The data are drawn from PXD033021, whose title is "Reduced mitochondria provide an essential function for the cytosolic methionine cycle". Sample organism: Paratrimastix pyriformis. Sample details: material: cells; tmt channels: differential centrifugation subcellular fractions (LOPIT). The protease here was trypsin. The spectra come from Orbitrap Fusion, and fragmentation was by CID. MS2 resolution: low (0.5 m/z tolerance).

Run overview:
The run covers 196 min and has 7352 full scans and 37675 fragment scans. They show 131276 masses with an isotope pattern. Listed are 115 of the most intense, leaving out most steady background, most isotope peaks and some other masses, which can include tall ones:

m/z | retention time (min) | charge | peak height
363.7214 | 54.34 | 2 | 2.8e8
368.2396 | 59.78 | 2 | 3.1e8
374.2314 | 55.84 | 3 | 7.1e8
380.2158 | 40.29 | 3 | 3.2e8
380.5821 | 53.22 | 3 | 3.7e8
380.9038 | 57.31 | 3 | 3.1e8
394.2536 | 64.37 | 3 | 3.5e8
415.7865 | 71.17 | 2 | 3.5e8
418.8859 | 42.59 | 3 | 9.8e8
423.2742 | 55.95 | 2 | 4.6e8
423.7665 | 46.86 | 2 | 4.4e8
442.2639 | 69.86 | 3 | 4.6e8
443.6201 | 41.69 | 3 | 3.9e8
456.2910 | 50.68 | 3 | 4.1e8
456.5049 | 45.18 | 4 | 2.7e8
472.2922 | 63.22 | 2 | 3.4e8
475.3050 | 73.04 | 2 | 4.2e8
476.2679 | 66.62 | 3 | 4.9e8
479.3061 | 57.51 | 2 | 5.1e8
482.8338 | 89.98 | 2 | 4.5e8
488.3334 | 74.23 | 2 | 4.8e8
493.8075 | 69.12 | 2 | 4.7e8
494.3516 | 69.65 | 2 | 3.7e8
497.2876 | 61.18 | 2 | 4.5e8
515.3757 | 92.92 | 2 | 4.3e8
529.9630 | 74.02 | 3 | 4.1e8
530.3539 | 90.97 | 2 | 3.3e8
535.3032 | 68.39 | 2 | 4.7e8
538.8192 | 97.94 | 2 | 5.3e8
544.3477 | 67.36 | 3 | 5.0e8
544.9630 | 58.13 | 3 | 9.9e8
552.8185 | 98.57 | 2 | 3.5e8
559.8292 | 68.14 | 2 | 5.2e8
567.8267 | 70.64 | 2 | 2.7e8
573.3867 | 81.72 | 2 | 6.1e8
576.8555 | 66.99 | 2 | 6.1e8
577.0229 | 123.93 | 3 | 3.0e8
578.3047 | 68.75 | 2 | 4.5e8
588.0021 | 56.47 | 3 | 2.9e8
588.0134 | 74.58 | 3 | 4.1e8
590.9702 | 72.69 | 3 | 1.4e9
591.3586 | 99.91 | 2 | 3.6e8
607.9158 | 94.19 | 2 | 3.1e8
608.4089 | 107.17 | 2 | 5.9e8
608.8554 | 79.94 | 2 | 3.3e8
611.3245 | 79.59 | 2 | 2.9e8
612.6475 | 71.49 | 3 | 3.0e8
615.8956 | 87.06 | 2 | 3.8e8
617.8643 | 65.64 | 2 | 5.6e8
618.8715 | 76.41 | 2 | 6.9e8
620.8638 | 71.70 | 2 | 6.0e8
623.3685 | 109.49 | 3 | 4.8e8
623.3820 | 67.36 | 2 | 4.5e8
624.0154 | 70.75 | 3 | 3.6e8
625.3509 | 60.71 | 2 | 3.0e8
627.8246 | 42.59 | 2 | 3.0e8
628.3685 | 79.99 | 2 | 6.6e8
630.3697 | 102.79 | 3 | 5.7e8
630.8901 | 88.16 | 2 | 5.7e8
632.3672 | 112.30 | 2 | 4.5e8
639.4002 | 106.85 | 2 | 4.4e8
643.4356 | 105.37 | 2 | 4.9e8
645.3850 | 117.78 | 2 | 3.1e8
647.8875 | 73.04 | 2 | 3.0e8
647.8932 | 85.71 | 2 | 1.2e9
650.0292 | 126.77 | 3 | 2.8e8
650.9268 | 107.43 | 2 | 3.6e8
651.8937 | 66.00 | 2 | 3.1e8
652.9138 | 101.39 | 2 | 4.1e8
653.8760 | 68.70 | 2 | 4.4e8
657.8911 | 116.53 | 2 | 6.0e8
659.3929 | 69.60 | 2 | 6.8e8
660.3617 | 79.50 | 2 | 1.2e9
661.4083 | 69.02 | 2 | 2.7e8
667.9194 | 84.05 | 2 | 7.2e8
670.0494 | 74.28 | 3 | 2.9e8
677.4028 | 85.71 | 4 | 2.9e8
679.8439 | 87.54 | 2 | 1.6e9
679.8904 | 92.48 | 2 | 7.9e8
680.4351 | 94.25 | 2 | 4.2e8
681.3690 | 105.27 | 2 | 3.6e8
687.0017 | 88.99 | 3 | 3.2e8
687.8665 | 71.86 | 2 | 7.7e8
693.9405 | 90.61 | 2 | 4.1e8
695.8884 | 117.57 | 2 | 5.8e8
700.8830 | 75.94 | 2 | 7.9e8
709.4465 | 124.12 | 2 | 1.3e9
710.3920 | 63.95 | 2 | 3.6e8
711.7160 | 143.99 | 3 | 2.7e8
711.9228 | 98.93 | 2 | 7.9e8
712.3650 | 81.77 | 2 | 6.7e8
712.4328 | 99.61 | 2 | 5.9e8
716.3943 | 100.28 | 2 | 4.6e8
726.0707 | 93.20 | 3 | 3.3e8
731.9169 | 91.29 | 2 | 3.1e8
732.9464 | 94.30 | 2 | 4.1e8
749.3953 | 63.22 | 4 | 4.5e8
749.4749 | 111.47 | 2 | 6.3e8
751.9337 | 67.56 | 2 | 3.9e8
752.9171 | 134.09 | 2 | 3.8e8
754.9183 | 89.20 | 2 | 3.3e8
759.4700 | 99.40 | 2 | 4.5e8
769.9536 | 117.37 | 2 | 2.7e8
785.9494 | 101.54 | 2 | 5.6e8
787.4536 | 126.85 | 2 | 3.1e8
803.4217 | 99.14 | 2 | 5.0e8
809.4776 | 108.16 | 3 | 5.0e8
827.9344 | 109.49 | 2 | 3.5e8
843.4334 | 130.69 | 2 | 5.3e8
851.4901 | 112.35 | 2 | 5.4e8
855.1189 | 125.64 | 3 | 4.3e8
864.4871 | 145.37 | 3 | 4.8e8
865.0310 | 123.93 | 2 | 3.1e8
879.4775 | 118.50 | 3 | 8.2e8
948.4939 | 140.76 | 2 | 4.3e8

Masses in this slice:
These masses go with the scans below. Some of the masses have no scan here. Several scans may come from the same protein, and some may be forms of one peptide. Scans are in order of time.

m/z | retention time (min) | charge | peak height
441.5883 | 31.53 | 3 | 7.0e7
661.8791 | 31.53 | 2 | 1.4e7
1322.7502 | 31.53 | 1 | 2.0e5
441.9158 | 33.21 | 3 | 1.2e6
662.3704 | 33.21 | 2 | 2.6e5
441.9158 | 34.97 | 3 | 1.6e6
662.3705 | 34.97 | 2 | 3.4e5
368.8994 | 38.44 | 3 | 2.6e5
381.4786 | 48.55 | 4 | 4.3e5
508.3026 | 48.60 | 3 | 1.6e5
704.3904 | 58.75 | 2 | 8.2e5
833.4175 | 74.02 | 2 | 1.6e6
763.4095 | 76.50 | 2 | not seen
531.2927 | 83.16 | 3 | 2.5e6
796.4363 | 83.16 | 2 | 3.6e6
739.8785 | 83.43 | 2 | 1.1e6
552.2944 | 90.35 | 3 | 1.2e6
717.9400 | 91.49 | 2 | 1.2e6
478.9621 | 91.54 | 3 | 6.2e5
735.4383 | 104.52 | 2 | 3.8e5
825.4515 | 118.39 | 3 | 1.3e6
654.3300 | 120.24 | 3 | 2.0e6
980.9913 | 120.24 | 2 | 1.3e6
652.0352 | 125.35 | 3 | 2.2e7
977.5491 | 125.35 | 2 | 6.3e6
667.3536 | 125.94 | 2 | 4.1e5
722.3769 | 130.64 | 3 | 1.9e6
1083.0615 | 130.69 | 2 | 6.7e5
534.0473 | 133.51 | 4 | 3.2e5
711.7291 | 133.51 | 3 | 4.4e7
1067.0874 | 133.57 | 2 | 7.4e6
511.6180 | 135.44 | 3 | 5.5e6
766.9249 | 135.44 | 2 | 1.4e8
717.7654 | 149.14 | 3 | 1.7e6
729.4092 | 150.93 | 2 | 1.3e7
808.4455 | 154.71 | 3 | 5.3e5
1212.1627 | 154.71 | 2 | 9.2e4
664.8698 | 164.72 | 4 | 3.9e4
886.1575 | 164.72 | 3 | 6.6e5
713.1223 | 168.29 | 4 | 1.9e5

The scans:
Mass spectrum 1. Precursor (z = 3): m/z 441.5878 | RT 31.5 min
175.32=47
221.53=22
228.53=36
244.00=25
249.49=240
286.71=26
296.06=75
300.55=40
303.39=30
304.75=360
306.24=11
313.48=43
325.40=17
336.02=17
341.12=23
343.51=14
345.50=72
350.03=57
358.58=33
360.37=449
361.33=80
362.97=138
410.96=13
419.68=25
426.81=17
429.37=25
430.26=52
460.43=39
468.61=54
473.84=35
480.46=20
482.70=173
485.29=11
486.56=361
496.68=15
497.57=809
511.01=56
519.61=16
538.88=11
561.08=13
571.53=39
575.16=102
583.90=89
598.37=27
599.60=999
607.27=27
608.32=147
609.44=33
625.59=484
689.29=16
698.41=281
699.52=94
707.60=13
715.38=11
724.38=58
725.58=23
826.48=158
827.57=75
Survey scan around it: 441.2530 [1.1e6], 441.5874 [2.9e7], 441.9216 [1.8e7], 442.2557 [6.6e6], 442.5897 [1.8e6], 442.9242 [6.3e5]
Peaks accounted for: 175.32 -> y1, 303.39 -> y2, 360.37 -> y3, 497.57 -> y4, 249.49 -> y4^2, 625.59 -> y5, 313.48 -> y5^2, 362.97 -> y6^2, 419.68 -> y7^2, 358.58 -> b1, 429.37 -> b2, 486.56 -> b3, 599.60 -> b4, 698.41 -> b5, 350.03 -> b5^2, 826.48 -> b6, 482.70 -> b7^2, 511.01 -> b8^2, 575.16 -> b9^2, 480.46 -> y4-NH3, 361.33 -> y3 13C, 699.52 -> b5 13C, 827.57 -> b6 13C
Putative peptide: (+229.16)-QAGLVQHGQR
Confidence in the match: almost certain, 99%
Source protein: Vacuolar proton pump subunit B (PAPYR_10012, A0ABQ8U8N5)

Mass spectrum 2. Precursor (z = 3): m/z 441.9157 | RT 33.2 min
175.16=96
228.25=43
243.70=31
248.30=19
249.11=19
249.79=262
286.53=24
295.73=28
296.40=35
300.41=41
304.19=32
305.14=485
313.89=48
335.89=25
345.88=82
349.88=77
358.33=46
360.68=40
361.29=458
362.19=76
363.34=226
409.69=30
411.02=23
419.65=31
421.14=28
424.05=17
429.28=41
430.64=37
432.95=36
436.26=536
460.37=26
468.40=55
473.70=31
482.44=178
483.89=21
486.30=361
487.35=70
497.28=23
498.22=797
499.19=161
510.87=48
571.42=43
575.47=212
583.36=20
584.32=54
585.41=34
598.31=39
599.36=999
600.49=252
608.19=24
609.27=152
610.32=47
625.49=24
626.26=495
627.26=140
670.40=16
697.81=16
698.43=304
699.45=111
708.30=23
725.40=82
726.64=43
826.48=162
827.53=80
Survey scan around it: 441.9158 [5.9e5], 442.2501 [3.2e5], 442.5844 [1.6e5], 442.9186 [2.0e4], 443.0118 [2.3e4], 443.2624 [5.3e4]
Relative to scan 1, this peptide measures about 0.98 Da heavier. The peaks in common include scan 1's b5, b6, b7^2, b8^2, b9^2, y1, y4^2 and y6^2.
Peaks accounted for: 175.16 -> y1, 304.19 -> y2, 361.29 -> y3, 498.22 -> y4, 249.79 -> y4^2, 626.26 -> y5, 725.40 -> y6, 363.34 -> y6^2, 483.89 -> y9^2, 358.33 -> b1, 429.28 -> b2, 486.30 -> b3, 599.36 -> b4, 698.43 -> b5, 826.48 -> b6, 482.44 -> b7^2, 510.87 -> b8^2, 575.47 -> b9^2, 609.27 -> y5-NH3, 436.26 -> precursor-H2O^3, 362.19 -> y3 13C, 487.35 -> b3 13C, 499.19 -> y4 13C, 600.49 -> b4 13C, 610.32 -> y5-NH3 13C, 627.26 -> y5 13C, 699.45 -> b5 13C, 827.53 -> b6 13C
Putative peptide: (+229.16)-QAGLVQHGQ(+0.98)R
Confidence in the match: almost certain, 99%
Source protein: Vacuolar proton pump subunit B (PAPYR_10012, A0ABQ8U8N5)

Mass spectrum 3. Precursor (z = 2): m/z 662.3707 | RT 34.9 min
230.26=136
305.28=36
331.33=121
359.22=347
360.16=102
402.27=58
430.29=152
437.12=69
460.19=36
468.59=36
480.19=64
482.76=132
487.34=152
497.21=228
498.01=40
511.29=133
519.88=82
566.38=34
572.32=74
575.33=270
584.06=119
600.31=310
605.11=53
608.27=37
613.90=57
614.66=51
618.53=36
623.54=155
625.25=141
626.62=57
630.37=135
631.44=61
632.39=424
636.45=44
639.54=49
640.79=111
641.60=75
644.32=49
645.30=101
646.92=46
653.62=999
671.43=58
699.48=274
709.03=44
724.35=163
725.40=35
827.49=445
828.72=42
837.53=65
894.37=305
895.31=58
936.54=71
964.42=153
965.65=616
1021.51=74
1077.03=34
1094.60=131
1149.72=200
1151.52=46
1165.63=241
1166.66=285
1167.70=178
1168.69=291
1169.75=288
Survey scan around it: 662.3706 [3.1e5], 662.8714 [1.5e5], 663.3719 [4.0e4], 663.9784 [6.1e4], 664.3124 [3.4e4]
Against scan 1, this peptide measures about 0.99 Da heavier. The peaks in common include scan 1's b8^2, b9^2, y4 and y5.
Peaks accounted for: 497.21 -> y4, 625.25 -> y5, 724.35 -> y6, 837.53 -> y7, 894.37 -> y8, 965.65 -> y9, 359.22 -> b1, 430.29 -> b2, 487.34 -> b3, 600.31 -> b4, 699.48 -> b5, 827.49 -> b6, 964.42 -> b7, 1021.51 -> b8, 511.29 -> b8^2, 1149.72 -> b9, 575.33 -> b9^2, 480.19 -> y4-NH3, 608.27 -> y5-NH3, 331.33 -> a1, 402.27 -> a2, 572.32 -> a4, 671.43 -> a5, 936.54 -> a7, 653.62 -> precursor-H2O^2, 498.01 -> y4 13C, 725.40 -> y6 13C, 895.31 -> y8 13C
Putative peptide: (+229.16)-Q(+0.98)AGLVQHGQR
Confidence in the match: almost certain, 99%
Source protein: Vacuolar proton pump subunit B (PAPYR_10012, A0ABQ8U8N5)

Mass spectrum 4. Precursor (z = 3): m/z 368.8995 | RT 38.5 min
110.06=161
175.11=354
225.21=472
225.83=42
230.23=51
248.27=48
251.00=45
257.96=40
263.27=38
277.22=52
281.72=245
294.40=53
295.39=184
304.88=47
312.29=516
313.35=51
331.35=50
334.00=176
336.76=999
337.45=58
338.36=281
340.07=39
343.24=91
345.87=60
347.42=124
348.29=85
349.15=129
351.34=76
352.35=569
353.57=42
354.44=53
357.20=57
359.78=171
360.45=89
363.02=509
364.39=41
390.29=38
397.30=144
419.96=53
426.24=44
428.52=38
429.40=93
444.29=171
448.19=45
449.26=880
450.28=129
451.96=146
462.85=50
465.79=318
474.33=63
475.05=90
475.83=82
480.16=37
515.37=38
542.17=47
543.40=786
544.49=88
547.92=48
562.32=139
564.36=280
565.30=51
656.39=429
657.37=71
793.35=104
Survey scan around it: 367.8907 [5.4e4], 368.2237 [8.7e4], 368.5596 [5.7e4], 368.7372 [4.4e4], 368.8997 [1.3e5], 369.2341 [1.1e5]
Peaks accounted for: 175.11 -> y1, 312.29 -> y2, 449.26 -> y3, 225.21 -> y3^2, 562.32 -> y4, 281.72 -> y4^2, 331.35 -> y5^2, 343.24 -> b1, 444.29 -> b2, 543.40 -> b3, 656.39 -> b4, 397.30 -> b5^2, 465.79 -> b6^2, 426.24 -> b2-H2O, 515.37 -> a3, 363.02 -> precursor-H2O^3, 110.06 -> imm(H), 450.28 -> y3 13C, 544.49 -> b3 13C, 657.37 -> b4 13C
Putative peptide: (+229.16)-LTVIHHR
Confidence in the match: almost certain, 99%
Source protein: Fungal lipase-like domain-containing protein (PAPYR_12405, A0ABQ8U6H4)

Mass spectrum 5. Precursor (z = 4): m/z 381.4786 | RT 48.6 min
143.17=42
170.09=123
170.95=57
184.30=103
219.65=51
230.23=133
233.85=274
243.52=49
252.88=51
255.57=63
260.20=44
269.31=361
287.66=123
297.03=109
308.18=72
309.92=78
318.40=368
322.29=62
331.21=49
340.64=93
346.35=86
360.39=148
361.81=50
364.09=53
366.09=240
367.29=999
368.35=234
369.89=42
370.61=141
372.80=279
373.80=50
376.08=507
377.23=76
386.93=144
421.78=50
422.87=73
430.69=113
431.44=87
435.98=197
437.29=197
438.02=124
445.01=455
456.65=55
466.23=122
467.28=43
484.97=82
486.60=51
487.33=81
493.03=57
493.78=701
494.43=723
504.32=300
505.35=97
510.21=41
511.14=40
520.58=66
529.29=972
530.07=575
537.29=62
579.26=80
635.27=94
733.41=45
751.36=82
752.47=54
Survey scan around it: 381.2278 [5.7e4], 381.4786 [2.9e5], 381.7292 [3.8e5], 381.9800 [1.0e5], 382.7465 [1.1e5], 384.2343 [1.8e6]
Peaks accounted for: 504.32 -> y2, 635.27 -> y3, 318.40 -> y3^2, 386.93 -> y4^2, 437.29 -> y5^2, 493.78 -> y6^2, 529.29 -> y7^2, 579.26 -> y8^2, 367.29 -> b1, 184.30 -> b1^2, 466.23 -> b2, 233.85 -> b2^2, 537.29 -> b3, 269.31 -> b3^2, 751.36 -> b5, 445.01 -> b6^2, 297.03 -> b6^3, 510.21 -> b7^2, 340.64 -> b7^3, 487.33 -> y2-NH3, 733.41 -> b5-H2O, 435.98 -> b6-H2O^2, 376.08 -> y1 or b5^2, 368.35 -> b1 13C, 467.28 -> b2 13C, 505.35 -> y2 13C
Putative peptide: (+229.16)-HVALTHMQK(+229.16)
Confidence in the match: almost certain, 99%
Source protein: Vacuolar fusion protein MON1 (PAPYR_1267, A0ABQ8UUQ1)

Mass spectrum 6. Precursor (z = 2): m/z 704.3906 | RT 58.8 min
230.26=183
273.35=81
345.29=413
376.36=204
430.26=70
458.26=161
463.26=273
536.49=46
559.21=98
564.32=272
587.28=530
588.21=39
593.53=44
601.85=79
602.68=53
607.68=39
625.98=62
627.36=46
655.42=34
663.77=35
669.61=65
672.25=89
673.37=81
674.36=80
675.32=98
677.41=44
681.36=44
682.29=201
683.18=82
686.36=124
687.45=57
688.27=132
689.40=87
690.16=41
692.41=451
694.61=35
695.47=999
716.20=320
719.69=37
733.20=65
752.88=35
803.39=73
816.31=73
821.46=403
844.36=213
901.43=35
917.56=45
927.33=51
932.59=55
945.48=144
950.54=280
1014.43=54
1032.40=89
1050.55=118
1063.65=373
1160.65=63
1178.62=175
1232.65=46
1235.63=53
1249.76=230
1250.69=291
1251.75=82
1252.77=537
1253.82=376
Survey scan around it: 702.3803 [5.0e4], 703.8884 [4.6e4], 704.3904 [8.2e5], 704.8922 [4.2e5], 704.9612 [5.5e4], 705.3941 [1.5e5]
Peaks accounted for: 376.36 -> y1, 463.26 -> y2, 564.32 -> y3, 692.41 -> y4, 821.46 -> y5, 950.54 -> y6, 1063.65 -> y7, 345.29 -> b1, 458.26 -> b2, 587.28 -> b3, 844.36 -> b5, 945.48 -> b6, 1032.40 -> b7, 675.32 -> y4-NH3, 803.39 -> y5-H2O, 932.59 -> y6-H2O, 1014.43 -> b7-H2O, 430.26 -> a2, 559.21 -> a3, 917.56 -> a6, 695.47 -> precursor-H2O^2, 588.21 -> b3 13C
Putative peptide: (+229.16)-DLEEQTSK(+229.16)
Confidence in the match: almost certain, 99%
Source protein: Transducin family protein (PAPYR_9704, A0ABQ8U7Q8)

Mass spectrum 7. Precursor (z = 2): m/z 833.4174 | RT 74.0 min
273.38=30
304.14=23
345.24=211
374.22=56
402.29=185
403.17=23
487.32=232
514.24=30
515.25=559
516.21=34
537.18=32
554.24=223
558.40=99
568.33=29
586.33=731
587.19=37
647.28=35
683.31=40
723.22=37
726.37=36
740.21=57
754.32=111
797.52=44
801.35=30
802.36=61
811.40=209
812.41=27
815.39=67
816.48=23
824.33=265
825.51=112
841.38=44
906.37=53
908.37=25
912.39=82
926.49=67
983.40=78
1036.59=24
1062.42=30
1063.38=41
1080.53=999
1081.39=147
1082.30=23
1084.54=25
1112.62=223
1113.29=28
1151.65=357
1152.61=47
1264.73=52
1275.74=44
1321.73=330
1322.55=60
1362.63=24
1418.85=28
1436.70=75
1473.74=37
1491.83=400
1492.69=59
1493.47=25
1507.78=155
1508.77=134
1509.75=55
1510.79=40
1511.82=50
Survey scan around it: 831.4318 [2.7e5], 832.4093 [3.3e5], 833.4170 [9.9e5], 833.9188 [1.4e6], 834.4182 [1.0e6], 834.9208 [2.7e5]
Peaks accounted for: 554.24 -> y4, 740.21 -> y6, 841.38 -> y7, 912.39 -> y8, 983.40 -> y9, 1080.53 -> y10, 1151.65 -> y11, 1264.73 -> y12, 1321.73 -> y13, 345.24 -> b1, 402.29 -> b2, 515.25 -> b3, 586.33 -> b4, 754.32 -> b6, 926.49 -> b8, 1112.62 -> b10, 1275.74 -> b11, 1491.83 -> b13, 537.18 -> y4-NH3, 723.22 -> y6-NH3, 1062.42 -> y10-H2O, 568.33 -> b4-H2O, 1473.74 -> b13-H2O, 487.32 -> a3, 558.40 -> a4, 726.37 -> a6, 797.52 -> a7, 403.17 -> b2 13C, 516.21 -> b3 13C, 587.19 -> b4 13C, 1081.39 -> y10 13C, 1152.61 -> y11 13C, 1322.55 -> y13 13C, 1492.69 -> b13 13C
Putative peptide: (+229.16)-DGLAPAATGEYTDR
Confidence in the match: almost certain, 99%
Source protein: DNA double-strand break repair Rad50 ATPase (PAPYR_7338, A0ABQ8UHA0)

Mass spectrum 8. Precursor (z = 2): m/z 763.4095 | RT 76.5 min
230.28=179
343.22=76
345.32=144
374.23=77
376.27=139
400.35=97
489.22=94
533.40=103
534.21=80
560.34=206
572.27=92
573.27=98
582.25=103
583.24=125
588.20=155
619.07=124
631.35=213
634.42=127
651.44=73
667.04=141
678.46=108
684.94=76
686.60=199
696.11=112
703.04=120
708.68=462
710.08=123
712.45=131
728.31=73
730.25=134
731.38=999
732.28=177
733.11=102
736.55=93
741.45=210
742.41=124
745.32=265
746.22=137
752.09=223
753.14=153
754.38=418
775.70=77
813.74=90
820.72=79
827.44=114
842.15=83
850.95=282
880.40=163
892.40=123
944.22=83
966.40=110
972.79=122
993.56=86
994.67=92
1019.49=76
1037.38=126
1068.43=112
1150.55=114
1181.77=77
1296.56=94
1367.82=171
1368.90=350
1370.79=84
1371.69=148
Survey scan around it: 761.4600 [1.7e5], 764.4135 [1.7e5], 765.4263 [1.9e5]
Peaks accounted for: 376.27 -> y1, 489.22 -> y2, 560.34 -> y3, 631.35 -> y4, 892.40 -> y6, 993.56 -> y7, 1181.77 -> y9, 345.32 -> b1, 533.40 -> b3, 634.42 -> b4, 966.40 -> b7, 1037.38 -> b8, 1150.55 -> b9, 1019.49 -> b8-H2O, 374.23 -> a2, 754.38 -> precursor-H2O^2
Putative peptide: (+229.16)-DGMTC(+57.02)TAALK(+229.16)
Confidence in the match: almost certain, 99%
Source protein: DNA double-strand break repair Rad50 ATPase (PAPYR_7338, A0ABQ8UHA0)

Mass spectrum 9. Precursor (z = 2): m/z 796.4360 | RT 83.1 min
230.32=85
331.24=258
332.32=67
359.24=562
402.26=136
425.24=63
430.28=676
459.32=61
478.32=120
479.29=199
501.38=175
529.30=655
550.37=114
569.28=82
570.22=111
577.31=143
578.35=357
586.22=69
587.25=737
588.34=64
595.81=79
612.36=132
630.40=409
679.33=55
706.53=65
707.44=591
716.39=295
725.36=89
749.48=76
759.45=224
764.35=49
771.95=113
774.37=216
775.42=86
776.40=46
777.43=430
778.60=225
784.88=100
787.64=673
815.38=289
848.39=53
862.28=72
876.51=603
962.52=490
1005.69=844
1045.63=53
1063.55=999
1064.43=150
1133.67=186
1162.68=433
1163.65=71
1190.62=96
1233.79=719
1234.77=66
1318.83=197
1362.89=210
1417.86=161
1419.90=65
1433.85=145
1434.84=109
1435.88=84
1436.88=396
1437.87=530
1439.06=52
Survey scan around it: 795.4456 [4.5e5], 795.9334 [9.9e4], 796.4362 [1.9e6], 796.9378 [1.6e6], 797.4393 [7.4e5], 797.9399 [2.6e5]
Peaks accounted for: 459.32 -> y4, 587.25 -> y5, 716.39 -> y6, 815.38 -> y7, 962.52 -> y8, 1063.55 -> y9, 1162.68 -> y10, 1233.79 -> y11, 359.24 -> b1, 430.28 -> b2, 529.30 -> b3, 630.40 -> b4, 777.43 -> b5, 876.51 -> b6, 1005.69 -> b7, 1133.67 -> b8, 1190.62 -> b9, 1318.83 -> b10, 1417.86 -> b11, 569.28 -> y5-H2O, 570.22 -> y5-NH3, 1045.63 -> y9-H2O, 612.36 -> b4-H2O, 759.45 -> b5-H2O, 331.24 -> a1, 501.38 -> a3, 749.48 -> a5, 402.26 -> y3 or a2, 787.64 -> precursor-H2O^2, 588.34 -> y5 13C, 778.60 -> b5 13C, 1064.43 -> y9 13C, 1163.65 -> y10 13C, 1234.77 -> y11 13C
Putative peptide: (+229.16)-EAVTFVEQGQVR
Confidence in the match: almost certain, 99%
Source protein: U3 small nucleolar ribonucleoprotein IMP3 (PAPYR_6780, A0ABQ8UEH6)

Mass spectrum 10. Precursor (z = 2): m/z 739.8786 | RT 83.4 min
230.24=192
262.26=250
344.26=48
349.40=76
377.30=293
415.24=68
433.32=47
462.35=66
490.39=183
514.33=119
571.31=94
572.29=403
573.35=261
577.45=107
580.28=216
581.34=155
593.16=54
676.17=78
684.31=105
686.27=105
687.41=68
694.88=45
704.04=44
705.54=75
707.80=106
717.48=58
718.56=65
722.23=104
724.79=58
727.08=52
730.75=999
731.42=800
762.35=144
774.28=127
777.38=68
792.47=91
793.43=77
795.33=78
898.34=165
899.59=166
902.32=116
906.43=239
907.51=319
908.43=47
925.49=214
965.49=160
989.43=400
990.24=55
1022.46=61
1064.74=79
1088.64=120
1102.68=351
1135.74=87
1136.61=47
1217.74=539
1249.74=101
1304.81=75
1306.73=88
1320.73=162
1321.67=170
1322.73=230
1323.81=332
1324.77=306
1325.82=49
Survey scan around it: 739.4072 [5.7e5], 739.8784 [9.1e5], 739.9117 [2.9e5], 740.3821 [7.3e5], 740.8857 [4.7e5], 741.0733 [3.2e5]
Peaks accounted for: 262.26 -> y2, 717.48 -> y5, 774.28 -> y6, 902.32 -> y7, 989.43 -> y8, 1102.68 -> y9, 377.30 -> b1, 490.39 -> b2, 577.45 -> b3, 705.54 -> b4, 762.35 -> b5, 925.49 -> b6, 1088.64 -> b7, 1217.74 -> b8, 1304.81 -> b9, 907.51 -> b6-H2O, 349.40 -> a1, 462.35 -> a2, 730.75 -> precursor-H2O^2, 990.24 -> y8 13C
Putative peptide: (+229.16)-FISQGYYESR
Confidence in the match: almost certain, 99%
Source protein: Vacuolar proton pump subunit B (PAPYR_10012, A0ABQ8U8N5)

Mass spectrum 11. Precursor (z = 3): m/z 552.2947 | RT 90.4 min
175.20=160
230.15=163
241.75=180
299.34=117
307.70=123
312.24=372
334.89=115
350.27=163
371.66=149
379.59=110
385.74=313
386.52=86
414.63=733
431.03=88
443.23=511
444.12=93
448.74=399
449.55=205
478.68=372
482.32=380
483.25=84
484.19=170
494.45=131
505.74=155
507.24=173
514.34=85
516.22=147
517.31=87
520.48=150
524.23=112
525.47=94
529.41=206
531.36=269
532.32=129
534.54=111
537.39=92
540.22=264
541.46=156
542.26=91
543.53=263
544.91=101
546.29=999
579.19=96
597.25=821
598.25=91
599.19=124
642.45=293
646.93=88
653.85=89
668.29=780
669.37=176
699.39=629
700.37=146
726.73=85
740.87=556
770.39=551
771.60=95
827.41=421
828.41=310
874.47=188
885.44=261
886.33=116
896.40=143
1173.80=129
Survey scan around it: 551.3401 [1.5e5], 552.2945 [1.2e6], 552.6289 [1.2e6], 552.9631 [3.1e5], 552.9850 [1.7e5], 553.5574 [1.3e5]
Peaks accounted for: 175.20 -> y1, 312.24 -> y2, 482.32 -> y4, 241.75 -> y4^2, 597.25 -> y5, 299.34 -> y5^2, 668.29 -> y6, 334.89 -> y6^2, 885.44 -> y8, 443.23 -> y8^2, 478.68 -> y9^2, 507.24 -> y10^2, 529.41 -> b2, 642.45 -> b3, 699.39 -> b4, 770.39 -> b5, 827.41 -> b6, 494.45 -> b7^2, 1173.80 -> b9, 740.87 -> b12^2, 414.63 -> y7^2 or b6^2, 546.29 -> precursor-H2O^3, 483.25 -> y4 13C, 598.25 -> y5 13C, 669.37 -> y6 13C, 700.37 -> b4 13C, 886.33 -> y8 13C
Putative peptide: (+229.16)-LWLGAGC(+57.02)ADGIHR
Confidence in the match: almost certain, 99%
Source protein: DNA double-strand break repair Rad50 ATPase (PAPYR_7338, A0ABQ8UHA0)

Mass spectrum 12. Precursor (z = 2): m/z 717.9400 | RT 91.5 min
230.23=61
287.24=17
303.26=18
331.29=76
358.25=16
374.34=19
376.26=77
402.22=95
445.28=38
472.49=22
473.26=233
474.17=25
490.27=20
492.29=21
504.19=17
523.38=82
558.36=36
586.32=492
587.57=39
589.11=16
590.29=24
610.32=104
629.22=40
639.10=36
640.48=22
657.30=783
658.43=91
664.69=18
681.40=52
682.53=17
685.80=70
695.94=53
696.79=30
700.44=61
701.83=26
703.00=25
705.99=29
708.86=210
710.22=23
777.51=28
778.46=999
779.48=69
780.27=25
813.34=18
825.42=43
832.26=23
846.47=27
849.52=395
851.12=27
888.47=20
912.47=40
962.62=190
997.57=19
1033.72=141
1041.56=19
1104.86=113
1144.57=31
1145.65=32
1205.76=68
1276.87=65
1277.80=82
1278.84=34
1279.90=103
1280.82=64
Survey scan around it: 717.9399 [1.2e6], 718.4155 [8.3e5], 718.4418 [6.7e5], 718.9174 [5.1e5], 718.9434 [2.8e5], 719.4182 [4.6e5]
Peaks accounted for: 376.26 -> y1, 523.38 -> y2, 610.32 -> y3, 681.40 -> y4, 778.46 -> y5, 849.52 -> y6, 962.62 -> y7, 1033.72 -> y8, 1104.86 -> y9, 331.29 -> b1, 402.22 -> b2, 473.26 -> b3, 586.32 -> b4, 657.30 -> b5, 825.42 -> b7, 912.47 -> b8, 358.25 -> y1-H2O, 1041.56 -> b9-H2O, 303.26 -> a1, 445.28 -> a3, 558.36 -> a4, 708.86 -> precursor-H2O^2, 474.17 -> b3 13C, 658.43 -> b5 13C, 682.53 -> y4 13C, 779.48 -> y5 13C
Putative peptide: (+229.16)-TAALAPASFK(+229.16)
Confidence in the match: almost certain, 99%
Source protein: Transducin family protein (PAPYR_9704, A0ABQ8U7Q8)

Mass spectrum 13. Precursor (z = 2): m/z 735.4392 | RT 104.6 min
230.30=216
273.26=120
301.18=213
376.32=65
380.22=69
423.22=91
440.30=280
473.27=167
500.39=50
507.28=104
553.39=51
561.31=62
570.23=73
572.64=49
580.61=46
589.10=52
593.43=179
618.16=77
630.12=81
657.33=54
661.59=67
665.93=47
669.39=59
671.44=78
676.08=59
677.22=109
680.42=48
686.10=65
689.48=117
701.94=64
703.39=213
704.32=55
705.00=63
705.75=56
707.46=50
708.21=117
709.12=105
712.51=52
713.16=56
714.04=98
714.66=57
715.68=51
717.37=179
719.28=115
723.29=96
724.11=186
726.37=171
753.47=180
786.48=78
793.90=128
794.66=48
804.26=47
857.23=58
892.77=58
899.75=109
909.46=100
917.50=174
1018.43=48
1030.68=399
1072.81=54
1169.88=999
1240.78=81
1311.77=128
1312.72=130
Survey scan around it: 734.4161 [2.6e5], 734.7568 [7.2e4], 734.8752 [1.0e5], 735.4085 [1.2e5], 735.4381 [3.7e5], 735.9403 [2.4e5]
Peaks accounted for: 440.30 -> y4, 553.39 -> y5, 753.47 -> y7, 909.46 -> y9, 1169.88 -> y11, 301.18 -> b1, 561.31 -> b3, 717.37 -> b5, 917.50 -> b7, 1030.68 -> b8, 423.22 -> y4-NH3, 380.22 -> b2-H2O, 786.48 -> b6-H2O, 273.26 -> a1, 689.48 -> a5, 726.37 -> precursor-H2O^2
Putative peptide: (+229.16)-APYGVSLIPPAR
Confidence in the match: almost certain, 99%
Source protein: DNA double-strand break repair Rad50 ATPase (PAPYR_7338, A0ABQ8UHA0)

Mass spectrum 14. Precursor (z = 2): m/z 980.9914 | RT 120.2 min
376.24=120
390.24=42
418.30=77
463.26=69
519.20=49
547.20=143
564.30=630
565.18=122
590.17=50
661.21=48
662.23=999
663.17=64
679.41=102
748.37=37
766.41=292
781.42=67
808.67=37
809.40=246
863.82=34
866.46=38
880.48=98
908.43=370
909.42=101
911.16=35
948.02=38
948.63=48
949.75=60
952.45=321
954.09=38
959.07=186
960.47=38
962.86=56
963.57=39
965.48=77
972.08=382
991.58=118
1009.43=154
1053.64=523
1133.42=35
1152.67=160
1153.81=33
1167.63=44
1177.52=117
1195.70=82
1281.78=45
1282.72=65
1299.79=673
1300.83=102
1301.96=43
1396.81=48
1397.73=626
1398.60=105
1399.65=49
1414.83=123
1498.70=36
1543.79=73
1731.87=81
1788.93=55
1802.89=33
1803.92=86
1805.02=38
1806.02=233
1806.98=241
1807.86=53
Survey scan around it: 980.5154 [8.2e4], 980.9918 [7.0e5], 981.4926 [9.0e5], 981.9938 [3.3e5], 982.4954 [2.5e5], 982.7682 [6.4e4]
Peaks accounted for: 376.24 -> y1, 463.26 -> y2, 564.30 -> y3, 679.41 -> y4, 766.41 -> y5, 952.45 -> y6, 1053.64 -> y7, 1152.67 -> y8, 1299.79 -> y9, 1414.83 -> y10, 1543.79 -> y11, 418.30 -> b2, 547.20 -> b3, 662.23 -> b4, 809.40 -> b5, 908.43 -> b6, 1009.43 -> b7, 1195.70 -> b8, 1397.73 -> b10, 1498.70 -> b11, 748.37 -> y5-H2O, 1281.78 -> y9-H2O, 1396.81 -> y10-H2O, 991.58 -> b7-H2O, 1177.52 -> b8-H2O, 390.24 -> a2, 519.20 -> a3, 781.42 -> a5, 880.48 -> a6, 1167.63 -> a8, 972.08 -> precursor-H2O^2, 565.18 -> y3 13C, 663.17 -> b4 13C, 909.42 -> b6 13C, 1153.81 -> y8 13C, 1300.83 -> y9 13C, 1398.60 -> b10 13C
Putative peptide: (+229.16)-GMEDFVTWSDTSK(+229.16)
Confidence in the match: almost certain, 99%
Source protein: U3 small nucleolar ribonucleoprotein IMP3 (PAPYR_6780, A0ABQ8UEH6)

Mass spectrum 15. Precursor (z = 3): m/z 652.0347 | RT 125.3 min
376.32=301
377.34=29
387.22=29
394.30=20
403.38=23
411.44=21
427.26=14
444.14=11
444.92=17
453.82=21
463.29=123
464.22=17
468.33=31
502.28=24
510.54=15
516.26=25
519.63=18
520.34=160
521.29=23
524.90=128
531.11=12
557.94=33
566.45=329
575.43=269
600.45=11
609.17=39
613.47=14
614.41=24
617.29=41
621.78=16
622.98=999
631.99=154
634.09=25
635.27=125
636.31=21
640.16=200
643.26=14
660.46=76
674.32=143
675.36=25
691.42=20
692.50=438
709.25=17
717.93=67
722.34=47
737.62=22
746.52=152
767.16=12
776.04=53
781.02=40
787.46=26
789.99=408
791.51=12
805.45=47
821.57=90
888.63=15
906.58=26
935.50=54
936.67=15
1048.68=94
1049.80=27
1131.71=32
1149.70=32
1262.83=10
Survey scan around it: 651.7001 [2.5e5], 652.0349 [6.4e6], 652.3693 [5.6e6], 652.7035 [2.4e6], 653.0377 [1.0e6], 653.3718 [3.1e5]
Peaks accounted for: 376.32 -> y1, 463.29 -> y2, 520.34 -> y3, 635.27 -> y4, 692.50 -> y5, 805.45 -> y6, 403.38 -> y6^2, 906.58 -> y7, 453.82 -> y7^2, 609.17 -> b3, 722.34 -> b4, 821.57 -> b5, 935.50 -> b6, 1048.68 -> b7, 524.90 -> b7^2, 1149.70 -> b8, 575.43 -> b8^2, 631.99 -> b9^2, 660.46 -> b10^2, 717.93 -> b11^2, 746.52 -> b12^2, 789.99 -> b13^2, 502.28 -> y3-H2O, 674.32 -> y5-H2O, 787.46 -> y6-H2O, 1131.71 -> b8-H2O, 566.45 -> b8-H2O^2, 622.98 -> b9-H2O^2, 377.34 -> y1 13C, 464.22 -> y2 13C, 521.29 -> y3 13C, 636.31 -> y4 13C, 936.67 -> b6 13C, 1049.80 -> b7 13C
Putative peptide: (+229.16)-YSEIVNLTLGDGSK(+229.16)
Confidence in the match: almost certain, 99%
Source protein: Vacuolar proton pump subunit B (PAPYR_10012, A0ABQ8U8N5)

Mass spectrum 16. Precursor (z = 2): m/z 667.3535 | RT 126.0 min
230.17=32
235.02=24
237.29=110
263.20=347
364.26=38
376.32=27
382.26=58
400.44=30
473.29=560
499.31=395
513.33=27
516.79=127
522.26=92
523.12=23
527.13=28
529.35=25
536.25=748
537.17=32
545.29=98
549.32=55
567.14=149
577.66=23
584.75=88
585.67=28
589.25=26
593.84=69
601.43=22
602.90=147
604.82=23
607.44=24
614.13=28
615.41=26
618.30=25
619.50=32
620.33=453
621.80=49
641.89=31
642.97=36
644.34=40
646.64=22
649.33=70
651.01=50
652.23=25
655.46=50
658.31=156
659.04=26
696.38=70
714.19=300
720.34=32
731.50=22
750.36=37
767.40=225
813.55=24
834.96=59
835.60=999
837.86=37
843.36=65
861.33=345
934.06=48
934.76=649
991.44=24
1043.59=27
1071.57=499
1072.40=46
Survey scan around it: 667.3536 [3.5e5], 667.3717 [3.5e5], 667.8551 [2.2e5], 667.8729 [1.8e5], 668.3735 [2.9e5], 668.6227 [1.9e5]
Peaks accounted for: 376.32 -> y1, 473.29 -> y2, 620.33 -> y3, 767.40 -> y4, 516.79 -> y7^2, 545.29 -> y8^2, 602.90 -> y9^2, 567.14 -> b6, 714.19 -> b7, 861.33 -> b8, 750.36 -> y4-NH3, 843.36 -> b8-H2O, 658.31 -> precursor-H2O^2
Putative peptide: (+42.01)-SDGPPAFFPK(+229.16)
Confidence in the match: highly likely, 95%
Source protein: Meckel syndrome type 1 protein (PAPYR_2170, A0ABQ8USQ8)

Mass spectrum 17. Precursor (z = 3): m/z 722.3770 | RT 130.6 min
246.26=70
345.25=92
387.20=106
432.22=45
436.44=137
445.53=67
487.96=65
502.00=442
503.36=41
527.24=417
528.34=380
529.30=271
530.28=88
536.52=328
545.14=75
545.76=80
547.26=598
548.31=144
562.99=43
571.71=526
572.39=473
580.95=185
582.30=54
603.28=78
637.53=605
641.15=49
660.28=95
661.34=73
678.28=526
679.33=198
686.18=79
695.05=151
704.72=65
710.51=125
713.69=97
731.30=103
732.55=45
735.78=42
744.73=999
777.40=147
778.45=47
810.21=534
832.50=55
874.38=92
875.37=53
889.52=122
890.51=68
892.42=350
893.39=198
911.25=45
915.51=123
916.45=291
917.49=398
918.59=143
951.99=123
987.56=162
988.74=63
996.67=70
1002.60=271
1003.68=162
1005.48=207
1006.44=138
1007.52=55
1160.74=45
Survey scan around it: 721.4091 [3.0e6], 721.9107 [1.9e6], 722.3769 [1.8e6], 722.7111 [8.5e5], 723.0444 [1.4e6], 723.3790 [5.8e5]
Peaks accounted for: 246.26 -> y2, 345.25 -> y3, 432.22 -> y4, 547.26 -> y5, 678.28 -> y6, 777.40 -> y7, 892.42 -> y8, 1005.48 -> y9, 503.36 -> y9^2, 582.30 -> y11^2, 603.28 -> b3, 731.30 -> b4, 832.50 -> b5, 889.52 -> b6, 1002.60 -> b7, 502.00 -> b7^2, 1160.74 -> b9, 580.95 -> b9^2, 637.53 -> b10^2, 695.05 -> b11^2, 744.73 -> b12^2, 810.21 -> b13^2, 660.28 -> y6-H2O, 874.38 -> y8-H2O, 571.71 -> b9-H2O^2, 548.31 -> y5 13C, 679.33 -> y6 13C, 778.45 -> y7 13C, 890.51 -> b6 13C, 893.39 -> y8 13C, 1003.68 -> b7 13C, 1006.44 -> y9 13C
Putative peptide: (+229.16)-EMIQTGISAIDVMN(+0.98)SVAR
Confidence in the match: highly likely, 95%
Source protein: Vacuolar proton pump subunit B (PAPYR_10012, A0ABQ8U8N5)

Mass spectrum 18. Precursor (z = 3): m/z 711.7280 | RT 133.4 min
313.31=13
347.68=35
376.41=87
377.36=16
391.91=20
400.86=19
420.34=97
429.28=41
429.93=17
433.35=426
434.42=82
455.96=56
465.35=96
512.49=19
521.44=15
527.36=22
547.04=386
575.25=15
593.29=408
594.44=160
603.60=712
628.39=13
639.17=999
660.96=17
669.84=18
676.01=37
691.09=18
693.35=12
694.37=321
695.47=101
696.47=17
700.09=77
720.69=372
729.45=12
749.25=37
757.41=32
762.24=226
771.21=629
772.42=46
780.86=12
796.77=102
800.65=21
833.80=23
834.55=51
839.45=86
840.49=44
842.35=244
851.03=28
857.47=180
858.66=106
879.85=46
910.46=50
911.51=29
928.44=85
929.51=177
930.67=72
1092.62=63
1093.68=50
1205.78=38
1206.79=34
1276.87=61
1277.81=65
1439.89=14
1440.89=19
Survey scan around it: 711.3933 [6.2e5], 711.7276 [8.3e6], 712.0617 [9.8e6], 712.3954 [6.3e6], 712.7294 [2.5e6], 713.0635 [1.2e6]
Peaks accounted for: 376.41 -> y1, 433.35 -> y2, 593.29 -> y3, 694.37 -> y4, 347.68 -> y4^2, 857.47 -> y5, 429.28 -> y5^2, 928.44 -> y6, 527.36 -> b3, 628.39 -> b4, 729.45 -> b5, 800.65 -> b6, 929.51 -> b7, 465.35 -> b7^2, 1092.62 -> b8, 547.04 -> b8^2, 1205.78 -> b9, 603.60 -> b9^2, 1276.87 -> b10, 639.17 -> b10^2, 1439.89 -> b11, 720.69 -> b11^2, 771.21 -> b12^2, 851.03 -> b13^2, 839.45 -> y5-H2O, 910.46 -> y6-H2O, 762.24 -> b12-H2O^2, 842.35 -> b13-H2O^2 or b13-NH3^2, 377.36 -> y1 13C, 434.42 -> y2 13C, 594.44 -> y3 13C, 695.47 -> y4 13C, 858.66 -> y5 13C, 930.67 -> b7 13C, 1093.68 -> b8 13C, 1206.79 -> b9 13C
Putative peptide: (+229.16)-LALTTAEYLAYTC(+57.02)GK(+229.16)
Confidence in the match: almost certain, 99%
Source protein: Vacuolar proton pump subunit B (PAPYR_10012, A0ABQ8U8N5)

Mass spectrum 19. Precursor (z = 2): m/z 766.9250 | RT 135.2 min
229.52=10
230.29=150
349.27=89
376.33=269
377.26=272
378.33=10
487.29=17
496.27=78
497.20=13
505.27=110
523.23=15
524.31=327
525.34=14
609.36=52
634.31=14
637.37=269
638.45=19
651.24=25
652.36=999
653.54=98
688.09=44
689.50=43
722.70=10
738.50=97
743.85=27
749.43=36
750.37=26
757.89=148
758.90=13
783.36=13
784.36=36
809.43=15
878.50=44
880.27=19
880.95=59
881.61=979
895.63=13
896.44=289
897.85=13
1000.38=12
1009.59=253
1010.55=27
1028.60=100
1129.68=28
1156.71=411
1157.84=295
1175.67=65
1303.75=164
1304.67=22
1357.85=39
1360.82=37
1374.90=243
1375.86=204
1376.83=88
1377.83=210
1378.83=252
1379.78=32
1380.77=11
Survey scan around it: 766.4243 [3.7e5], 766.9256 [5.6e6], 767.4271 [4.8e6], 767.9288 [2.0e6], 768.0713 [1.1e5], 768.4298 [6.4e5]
Peaks accounted for: 376.33 -> y1, 652.36 -> y3, 896.44 -> y5, 1009.59 -> y6, 1156.71 -> y7, 377.26 -> b1, 524.31 -> b2, 637.37 -> b3, 881.61 -> b5, 1028.60 -> b6, 749.43 -> y4-H2O, 878.50 -> y5-H2O, 349.27 -> a1, 609.36 -> a3, 738.50 -> a4, 1129.68 -> a7, 505.27 -> y2 or y6^2, 757.89 -> precursor-H2O^2, 378.33 -> b1 13C, 525.34 -> b2 13C, 638.45 -> b3 13C, 653.54 -> y3 13C, 1157.84 -> y7 13C
Putative peptide: (+229.16)-FFLEDFEK(+229.16)
Confidence in the match: almost certain, 99%
Source protein: Vacuolar proton pump subunit B (PAPYR_10012, A0ABQ8U8N5)

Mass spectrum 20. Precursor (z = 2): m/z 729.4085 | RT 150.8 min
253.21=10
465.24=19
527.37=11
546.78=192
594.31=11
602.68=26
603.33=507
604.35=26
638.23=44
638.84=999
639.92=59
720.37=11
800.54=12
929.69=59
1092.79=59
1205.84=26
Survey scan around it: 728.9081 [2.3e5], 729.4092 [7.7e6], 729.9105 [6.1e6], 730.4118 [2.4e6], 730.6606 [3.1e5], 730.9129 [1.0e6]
Compared with scan 18, this peptide measures about 675.36 Da lighter. The peaks in common include that scan's b6, b7, b8 and b9. Moved by the same mass: that scan's y6 to 253.21 (y2 here).
Peaks accounted for: 253.21 -> y2, 800.54 -> b6, 929.69 -> b7, 1092.79 -> b8, 1205.84 -> b9
Putative peptide: (+229.16)-LALTTAEYLAY
Confidence in the match: highly likely, 90%
Source protein: Vacuolar proton pump subunit B (PAPYR_10012, A0ABQ8U8N5)

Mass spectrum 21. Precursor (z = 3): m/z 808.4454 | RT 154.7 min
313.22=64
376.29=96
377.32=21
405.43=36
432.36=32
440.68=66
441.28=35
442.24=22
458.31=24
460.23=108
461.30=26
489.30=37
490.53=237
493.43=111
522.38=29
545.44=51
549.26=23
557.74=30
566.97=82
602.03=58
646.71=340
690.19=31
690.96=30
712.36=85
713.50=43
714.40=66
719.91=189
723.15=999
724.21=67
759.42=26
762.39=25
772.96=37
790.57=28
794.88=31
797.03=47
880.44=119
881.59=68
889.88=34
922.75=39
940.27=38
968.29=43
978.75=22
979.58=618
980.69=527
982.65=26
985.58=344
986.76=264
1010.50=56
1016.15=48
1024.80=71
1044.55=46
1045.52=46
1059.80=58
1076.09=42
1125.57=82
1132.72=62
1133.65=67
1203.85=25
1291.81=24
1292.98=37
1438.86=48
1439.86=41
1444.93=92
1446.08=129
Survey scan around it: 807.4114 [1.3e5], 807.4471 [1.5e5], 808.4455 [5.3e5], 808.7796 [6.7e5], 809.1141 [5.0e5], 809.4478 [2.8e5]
Peaks accounted for: 458.31 -> y4, 545.44 -> y5, 985.58 -> y9, 493.43 -> y9^2, 1132.72 -> y10, 566.97 -> y10^2, 1203.85 -> y11, 1444.93 -> y14, 723.15 -> y14^2, 549.26 -> b3, 712.36 -> b4, 880.44 -> b6, 979.58 -> b7, 490.53 -> b7^2, 1291.81 -> b11, 1438.86 -> b12, 719.91 -> b12^2, 940.27 -> b16^2, 1125.57 -> b20^2, 646.71 -> b11^2 or y6, 713.50 -> b4 13C, 881.59 -> b6 13C, 986.76 -> y9 13C, 1439.86 -> b12 13C
Putative peptide: (+229.16)-ATFYPAVPSGAFPELTSALVR
Confidence in the match: almost certain, 99%
Source protein: DNA double-strand break repair Rad50 ATPase (PAPYR_7338, A0ABQ8UHA0)

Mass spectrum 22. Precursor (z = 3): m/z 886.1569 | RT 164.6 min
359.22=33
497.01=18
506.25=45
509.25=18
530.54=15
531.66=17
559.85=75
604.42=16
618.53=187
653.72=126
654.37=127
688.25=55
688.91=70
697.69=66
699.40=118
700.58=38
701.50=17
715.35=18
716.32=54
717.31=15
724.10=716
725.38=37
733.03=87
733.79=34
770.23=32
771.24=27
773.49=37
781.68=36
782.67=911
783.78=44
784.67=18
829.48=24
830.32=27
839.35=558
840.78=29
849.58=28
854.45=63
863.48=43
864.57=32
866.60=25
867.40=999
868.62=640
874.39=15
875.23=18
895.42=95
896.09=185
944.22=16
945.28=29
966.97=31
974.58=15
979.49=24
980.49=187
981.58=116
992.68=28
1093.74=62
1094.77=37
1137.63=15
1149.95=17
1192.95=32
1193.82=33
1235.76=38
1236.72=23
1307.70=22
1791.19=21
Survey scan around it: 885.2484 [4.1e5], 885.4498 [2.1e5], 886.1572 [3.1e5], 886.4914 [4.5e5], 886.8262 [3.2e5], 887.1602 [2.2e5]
Peaks accounted for: 359.22 -> y3, 699.40 -> y6, 770.23 -> y7, 867.40 -> y8, 980.49 -> y9, 1093.74 -> y10, 506.25 -> b2, 716.32 -> b4, 863.48 -> b5, 992.68 -> b6, 1235.76 -> b9, 618.53 -> b9^2, 654.37 -> b10^2, 697.69 -> b11^2, 733.03 -> b12^2, 782.67 -> b13^2, 839.35 -> b14^2, 895.42 -> b15^2, 979.49 -> b17^2, 724.10 -> b12-H2O^2, 773.49 -> b13-H2O^2, 700.58 -> y6 13C, 717.31 -> b4 13C, 981.58 -> y9 13C, 1094.77 -> y10 13C, 1236.72 -> b9 13C
Putative peptide: (+229.16)-YLPLFESGVASAVLLPAPDQPSR
Confidence in the match: almost certain, 99%
Source protein: DNA replication licensing factor MCM5 (PAPYR_8295, A0ABQ8UED9)

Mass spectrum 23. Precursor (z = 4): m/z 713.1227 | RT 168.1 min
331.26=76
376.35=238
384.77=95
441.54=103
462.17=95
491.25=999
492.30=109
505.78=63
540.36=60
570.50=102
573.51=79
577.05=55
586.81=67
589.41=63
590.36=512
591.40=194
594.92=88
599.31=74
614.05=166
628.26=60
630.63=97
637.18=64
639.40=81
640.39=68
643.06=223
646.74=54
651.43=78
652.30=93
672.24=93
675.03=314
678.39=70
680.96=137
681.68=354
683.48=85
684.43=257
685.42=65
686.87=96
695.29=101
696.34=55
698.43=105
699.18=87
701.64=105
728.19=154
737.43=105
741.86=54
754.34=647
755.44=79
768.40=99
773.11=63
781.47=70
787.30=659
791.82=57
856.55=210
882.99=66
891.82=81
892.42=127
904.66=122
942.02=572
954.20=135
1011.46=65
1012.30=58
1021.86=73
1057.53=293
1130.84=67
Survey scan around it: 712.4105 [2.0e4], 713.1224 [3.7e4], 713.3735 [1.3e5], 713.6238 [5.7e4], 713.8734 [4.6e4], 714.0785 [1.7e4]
Peaks accounted for: nothing assigned
Putative peptide: unknown

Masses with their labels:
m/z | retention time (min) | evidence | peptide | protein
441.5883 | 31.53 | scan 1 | (+229.16)-QAGLVQHGQR | Vacuolar proton pump subunit B (A0ABQ8U8N5)
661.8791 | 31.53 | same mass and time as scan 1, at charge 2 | (+229.16)-QAGLVQHGQR | Vacuolar proton pump subunit B (A0ABQ8U8N5)
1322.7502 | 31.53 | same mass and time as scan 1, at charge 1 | (+229.16)-QAGLVQHGQR | Vacuolar proton pump subunit B (A0ABQ8U8N5)
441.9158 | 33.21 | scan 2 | (+229.16)-QAGLVQHGQ(+0.98)R | Vacuolar proton pump subunit B (A0ABQ8U8N5)
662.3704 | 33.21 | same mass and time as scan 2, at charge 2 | (+229.16)-QAGLVQHGQ(+0.98)R | Vacuolar proton pump subunit B (A0ABQ8U8N5)
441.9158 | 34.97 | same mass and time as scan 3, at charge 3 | (+229.16)-Q(+0.98)AGLVQHGQR | Vacuolar proton pump subunit B (A0ABQ8U8N5)
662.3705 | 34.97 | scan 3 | (+229.16)-Q(+0.98)AGLVQHGQR | Vacuolar proton pump subunit B (A0ABQ8U8N5)
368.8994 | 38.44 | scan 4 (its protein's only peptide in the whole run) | (+229.16)-LTVIHHR | Fungal lipase-like domain-containing protein (A0ABQ8U6H4) (rests on one peptide)
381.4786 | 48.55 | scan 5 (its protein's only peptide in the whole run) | (+229.16)-HVALTHMQK(+229.16) | Vacuolar fusion protein MON1 (A0ABQ8UUQ1) (rests on one peptide)
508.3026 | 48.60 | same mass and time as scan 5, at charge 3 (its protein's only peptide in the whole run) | (+229.16)-HVALTHMQK(+229.16) | Vacuolar fusion protein MON1 (A0ABQ8UUQ1) (rests on one peptide)
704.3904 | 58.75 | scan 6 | (+229.16)-DLEEQTSK(+229.16) | Transducin family protein (A0ABQ8U7Q8)
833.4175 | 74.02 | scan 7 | (+229.16)-DGLAPAATGEYTDR | DNA double-strand break repair Rad50 ATPase (A0ABQ8UHA0)
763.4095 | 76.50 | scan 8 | (+229.16)-DGMTC(+57.02)TAALK(+229.16) | DNA double-strand break repair Rad50 ATPase (A0ABQ8UHA0)
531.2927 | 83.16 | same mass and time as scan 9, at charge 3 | (+229.16)-EAVTFVEQGQVR | U3 small nucleolar ribonucleoprotein IMP3 (A0ABQ8UEH6)
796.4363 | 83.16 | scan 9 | (+229.16)-EAVTFVEQGQVR | U3 small nucleolar ribonucleoprotein IMP3 (A0ABQ8UEH6)
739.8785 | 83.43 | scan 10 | (+229.16)-FISQGYYESR | Vacuolar proton pump subunit B (A0ABQ8U8N5)
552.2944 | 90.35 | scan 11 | (+229.16)-LWLGAGC(+57.02)ADGIHR | DNA double-strand break repair Rad50 ATPase (A0ABQ8UHA0)
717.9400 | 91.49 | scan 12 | (+229.16)-TAALAPASFK(+229.16) | Transducin family protein (A0ABQ8U7Q8)
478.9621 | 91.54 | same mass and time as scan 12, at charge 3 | (+229.16)-TAALAPASFK(+229.16) | Transducin family protein (A0ABQ8U7Q8)
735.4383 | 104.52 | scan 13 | (+229.16)-APYGVSLIPPAR | DNA double-strand break repair Rad50 ATPase (A0ABQ8UHA0)
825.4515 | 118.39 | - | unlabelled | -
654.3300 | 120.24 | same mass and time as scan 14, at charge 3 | (+229.16)-GMEDFVTWSDTSK(+229.16) | U3 small nucleolar ribonucleoprotein IMP3 (A0ABQ8UEH6)
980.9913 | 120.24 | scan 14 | (+229.16)-GMEDFVTWSDTSK(+229.16) | U3 small nucleolar ribonucleoprotein IMP3 (A0ABQ8UEH6)
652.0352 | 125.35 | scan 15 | (+229.16)-YSEIVNLTLGDGSK(+229.16) | Vacuolar proton pump subunit B (A0ABQ8U8N5)
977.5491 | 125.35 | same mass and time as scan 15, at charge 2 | (+229.16)-YSEIVNLTLGDGSK(+229.16) | Vacuolar proton pump subunit B (A0ABQ8U8N5)
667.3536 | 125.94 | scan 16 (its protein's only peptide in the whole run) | (+42.01)-SDGPPAFFPK(+229.16) | Meckel syndrome type 1 protein (A0ABQ8USQ8) (rests on one peptide)
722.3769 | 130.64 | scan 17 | (+229.16)-EMIQTGISAIDVMN(+0.98)SVAR | Vacuolar proton pump subunit B (A0ABQ8U8N5)
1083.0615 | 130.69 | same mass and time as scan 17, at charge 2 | (+229.16)-EMIQTGISAIDVMN(+0.98)SVAR | Vacuolar proton pump subunit B (A0ABQ8U8N5)
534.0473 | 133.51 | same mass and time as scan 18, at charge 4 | (+229.16)-LALTTAEYLAYTC(+57.02)GK(+229.16) | Vacuolar proton pump subunit B (A0ABQ8U8N5)
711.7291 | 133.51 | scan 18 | (+229.16)-LALTTAEYLAYTC(+57.02)GK(+229.16) | Vacuolar proton pump subunit B (A0ABQ8U8N5)
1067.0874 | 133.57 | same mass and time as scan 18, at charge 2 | (+229.16)-LALTTAEYLAYTC(+57.02)GK(+229.16) | Vacuolar proton pump subunit B (A0ABQ8U8N5)
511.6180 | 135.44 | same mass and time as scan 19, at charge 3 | (+229.16)-FFLEDFEK(+229.16) | Vacuolar proton pump subunit B (A0ABQ8U8N5)
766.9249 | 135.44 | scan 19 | (+229.16)-FFLEDFEK(+229.16) | Vacuolar proton pump subunit B (A0ABQ8U8N5)
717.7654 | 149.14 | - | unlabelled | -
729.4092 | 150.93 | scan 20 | (+229.16)-LALTTAEYLAY | Vacuolar proton pump subunit B (A0ABQ8U8N5)
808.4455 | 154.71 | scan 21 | (+229.16)-ATFYPAVPSGAFPELTSALVR | DNA double-strand break repair Rad50 ATPase (A0ABQ8UHA0)
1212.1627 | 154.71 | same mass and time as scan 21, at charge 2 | (+229.16)-ATFYPAVPSGAFPELTSALVR | DNA double-strand break repair Rad50 ATPase (A0ABQ8UHA0)
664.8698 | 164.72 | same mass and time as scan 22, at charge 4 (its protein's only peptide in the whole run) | (+229.16)-YLPLFESGVASAVLLPAPDQPSR | DNA replication licensing factor MCM5 (A0ABQ8UED9) (rests on one peptide)
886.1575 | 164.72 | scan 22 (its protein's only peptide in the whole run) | (+229.16)-YLPLFESGVASAVLLPAPDQPSR | DNA replication licensing factor MCM5 (A0ABQ8UED9) (rests on one peptide)
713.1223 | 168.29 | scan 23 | unlabelled | -

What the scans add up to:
- Scans 1, 2, 3, 10, 15, 17, 18, 19 and 20: 7 peptides of Vacuolar proton pump subunit B (PAPYR_10012, A0ABQ8U8N5). These scans cover residues 26-39, 126-143, 167-176, 200-207, 234-248 and 419-428 of its 470 residues.
- Scans 6 and 12: 2 peptides of Transducin family protein (PAPYR_9704, A0ABQ8U7Q8). These scans cover residues 35-44 and 232-239 of its 600 residues.
- Scans 7, 8, 11, 13 and 21: 5 peptides of DNA double-strand break repair Rad50 ATPase (PAPYR_7338, A0ABQ8UHA0). These scans cover residues 725-737, 837-850, 1064-1075 and 1811-1841 of its 2088 residues.
- Scans 9 and 14: 2 peptides of U3 small nucleolar ribonucleoprotein IMP3 (PAPYR_6780, A0ABQ8UEH6). These scans cover residues 125-136 and 152-164 of its 183 residues.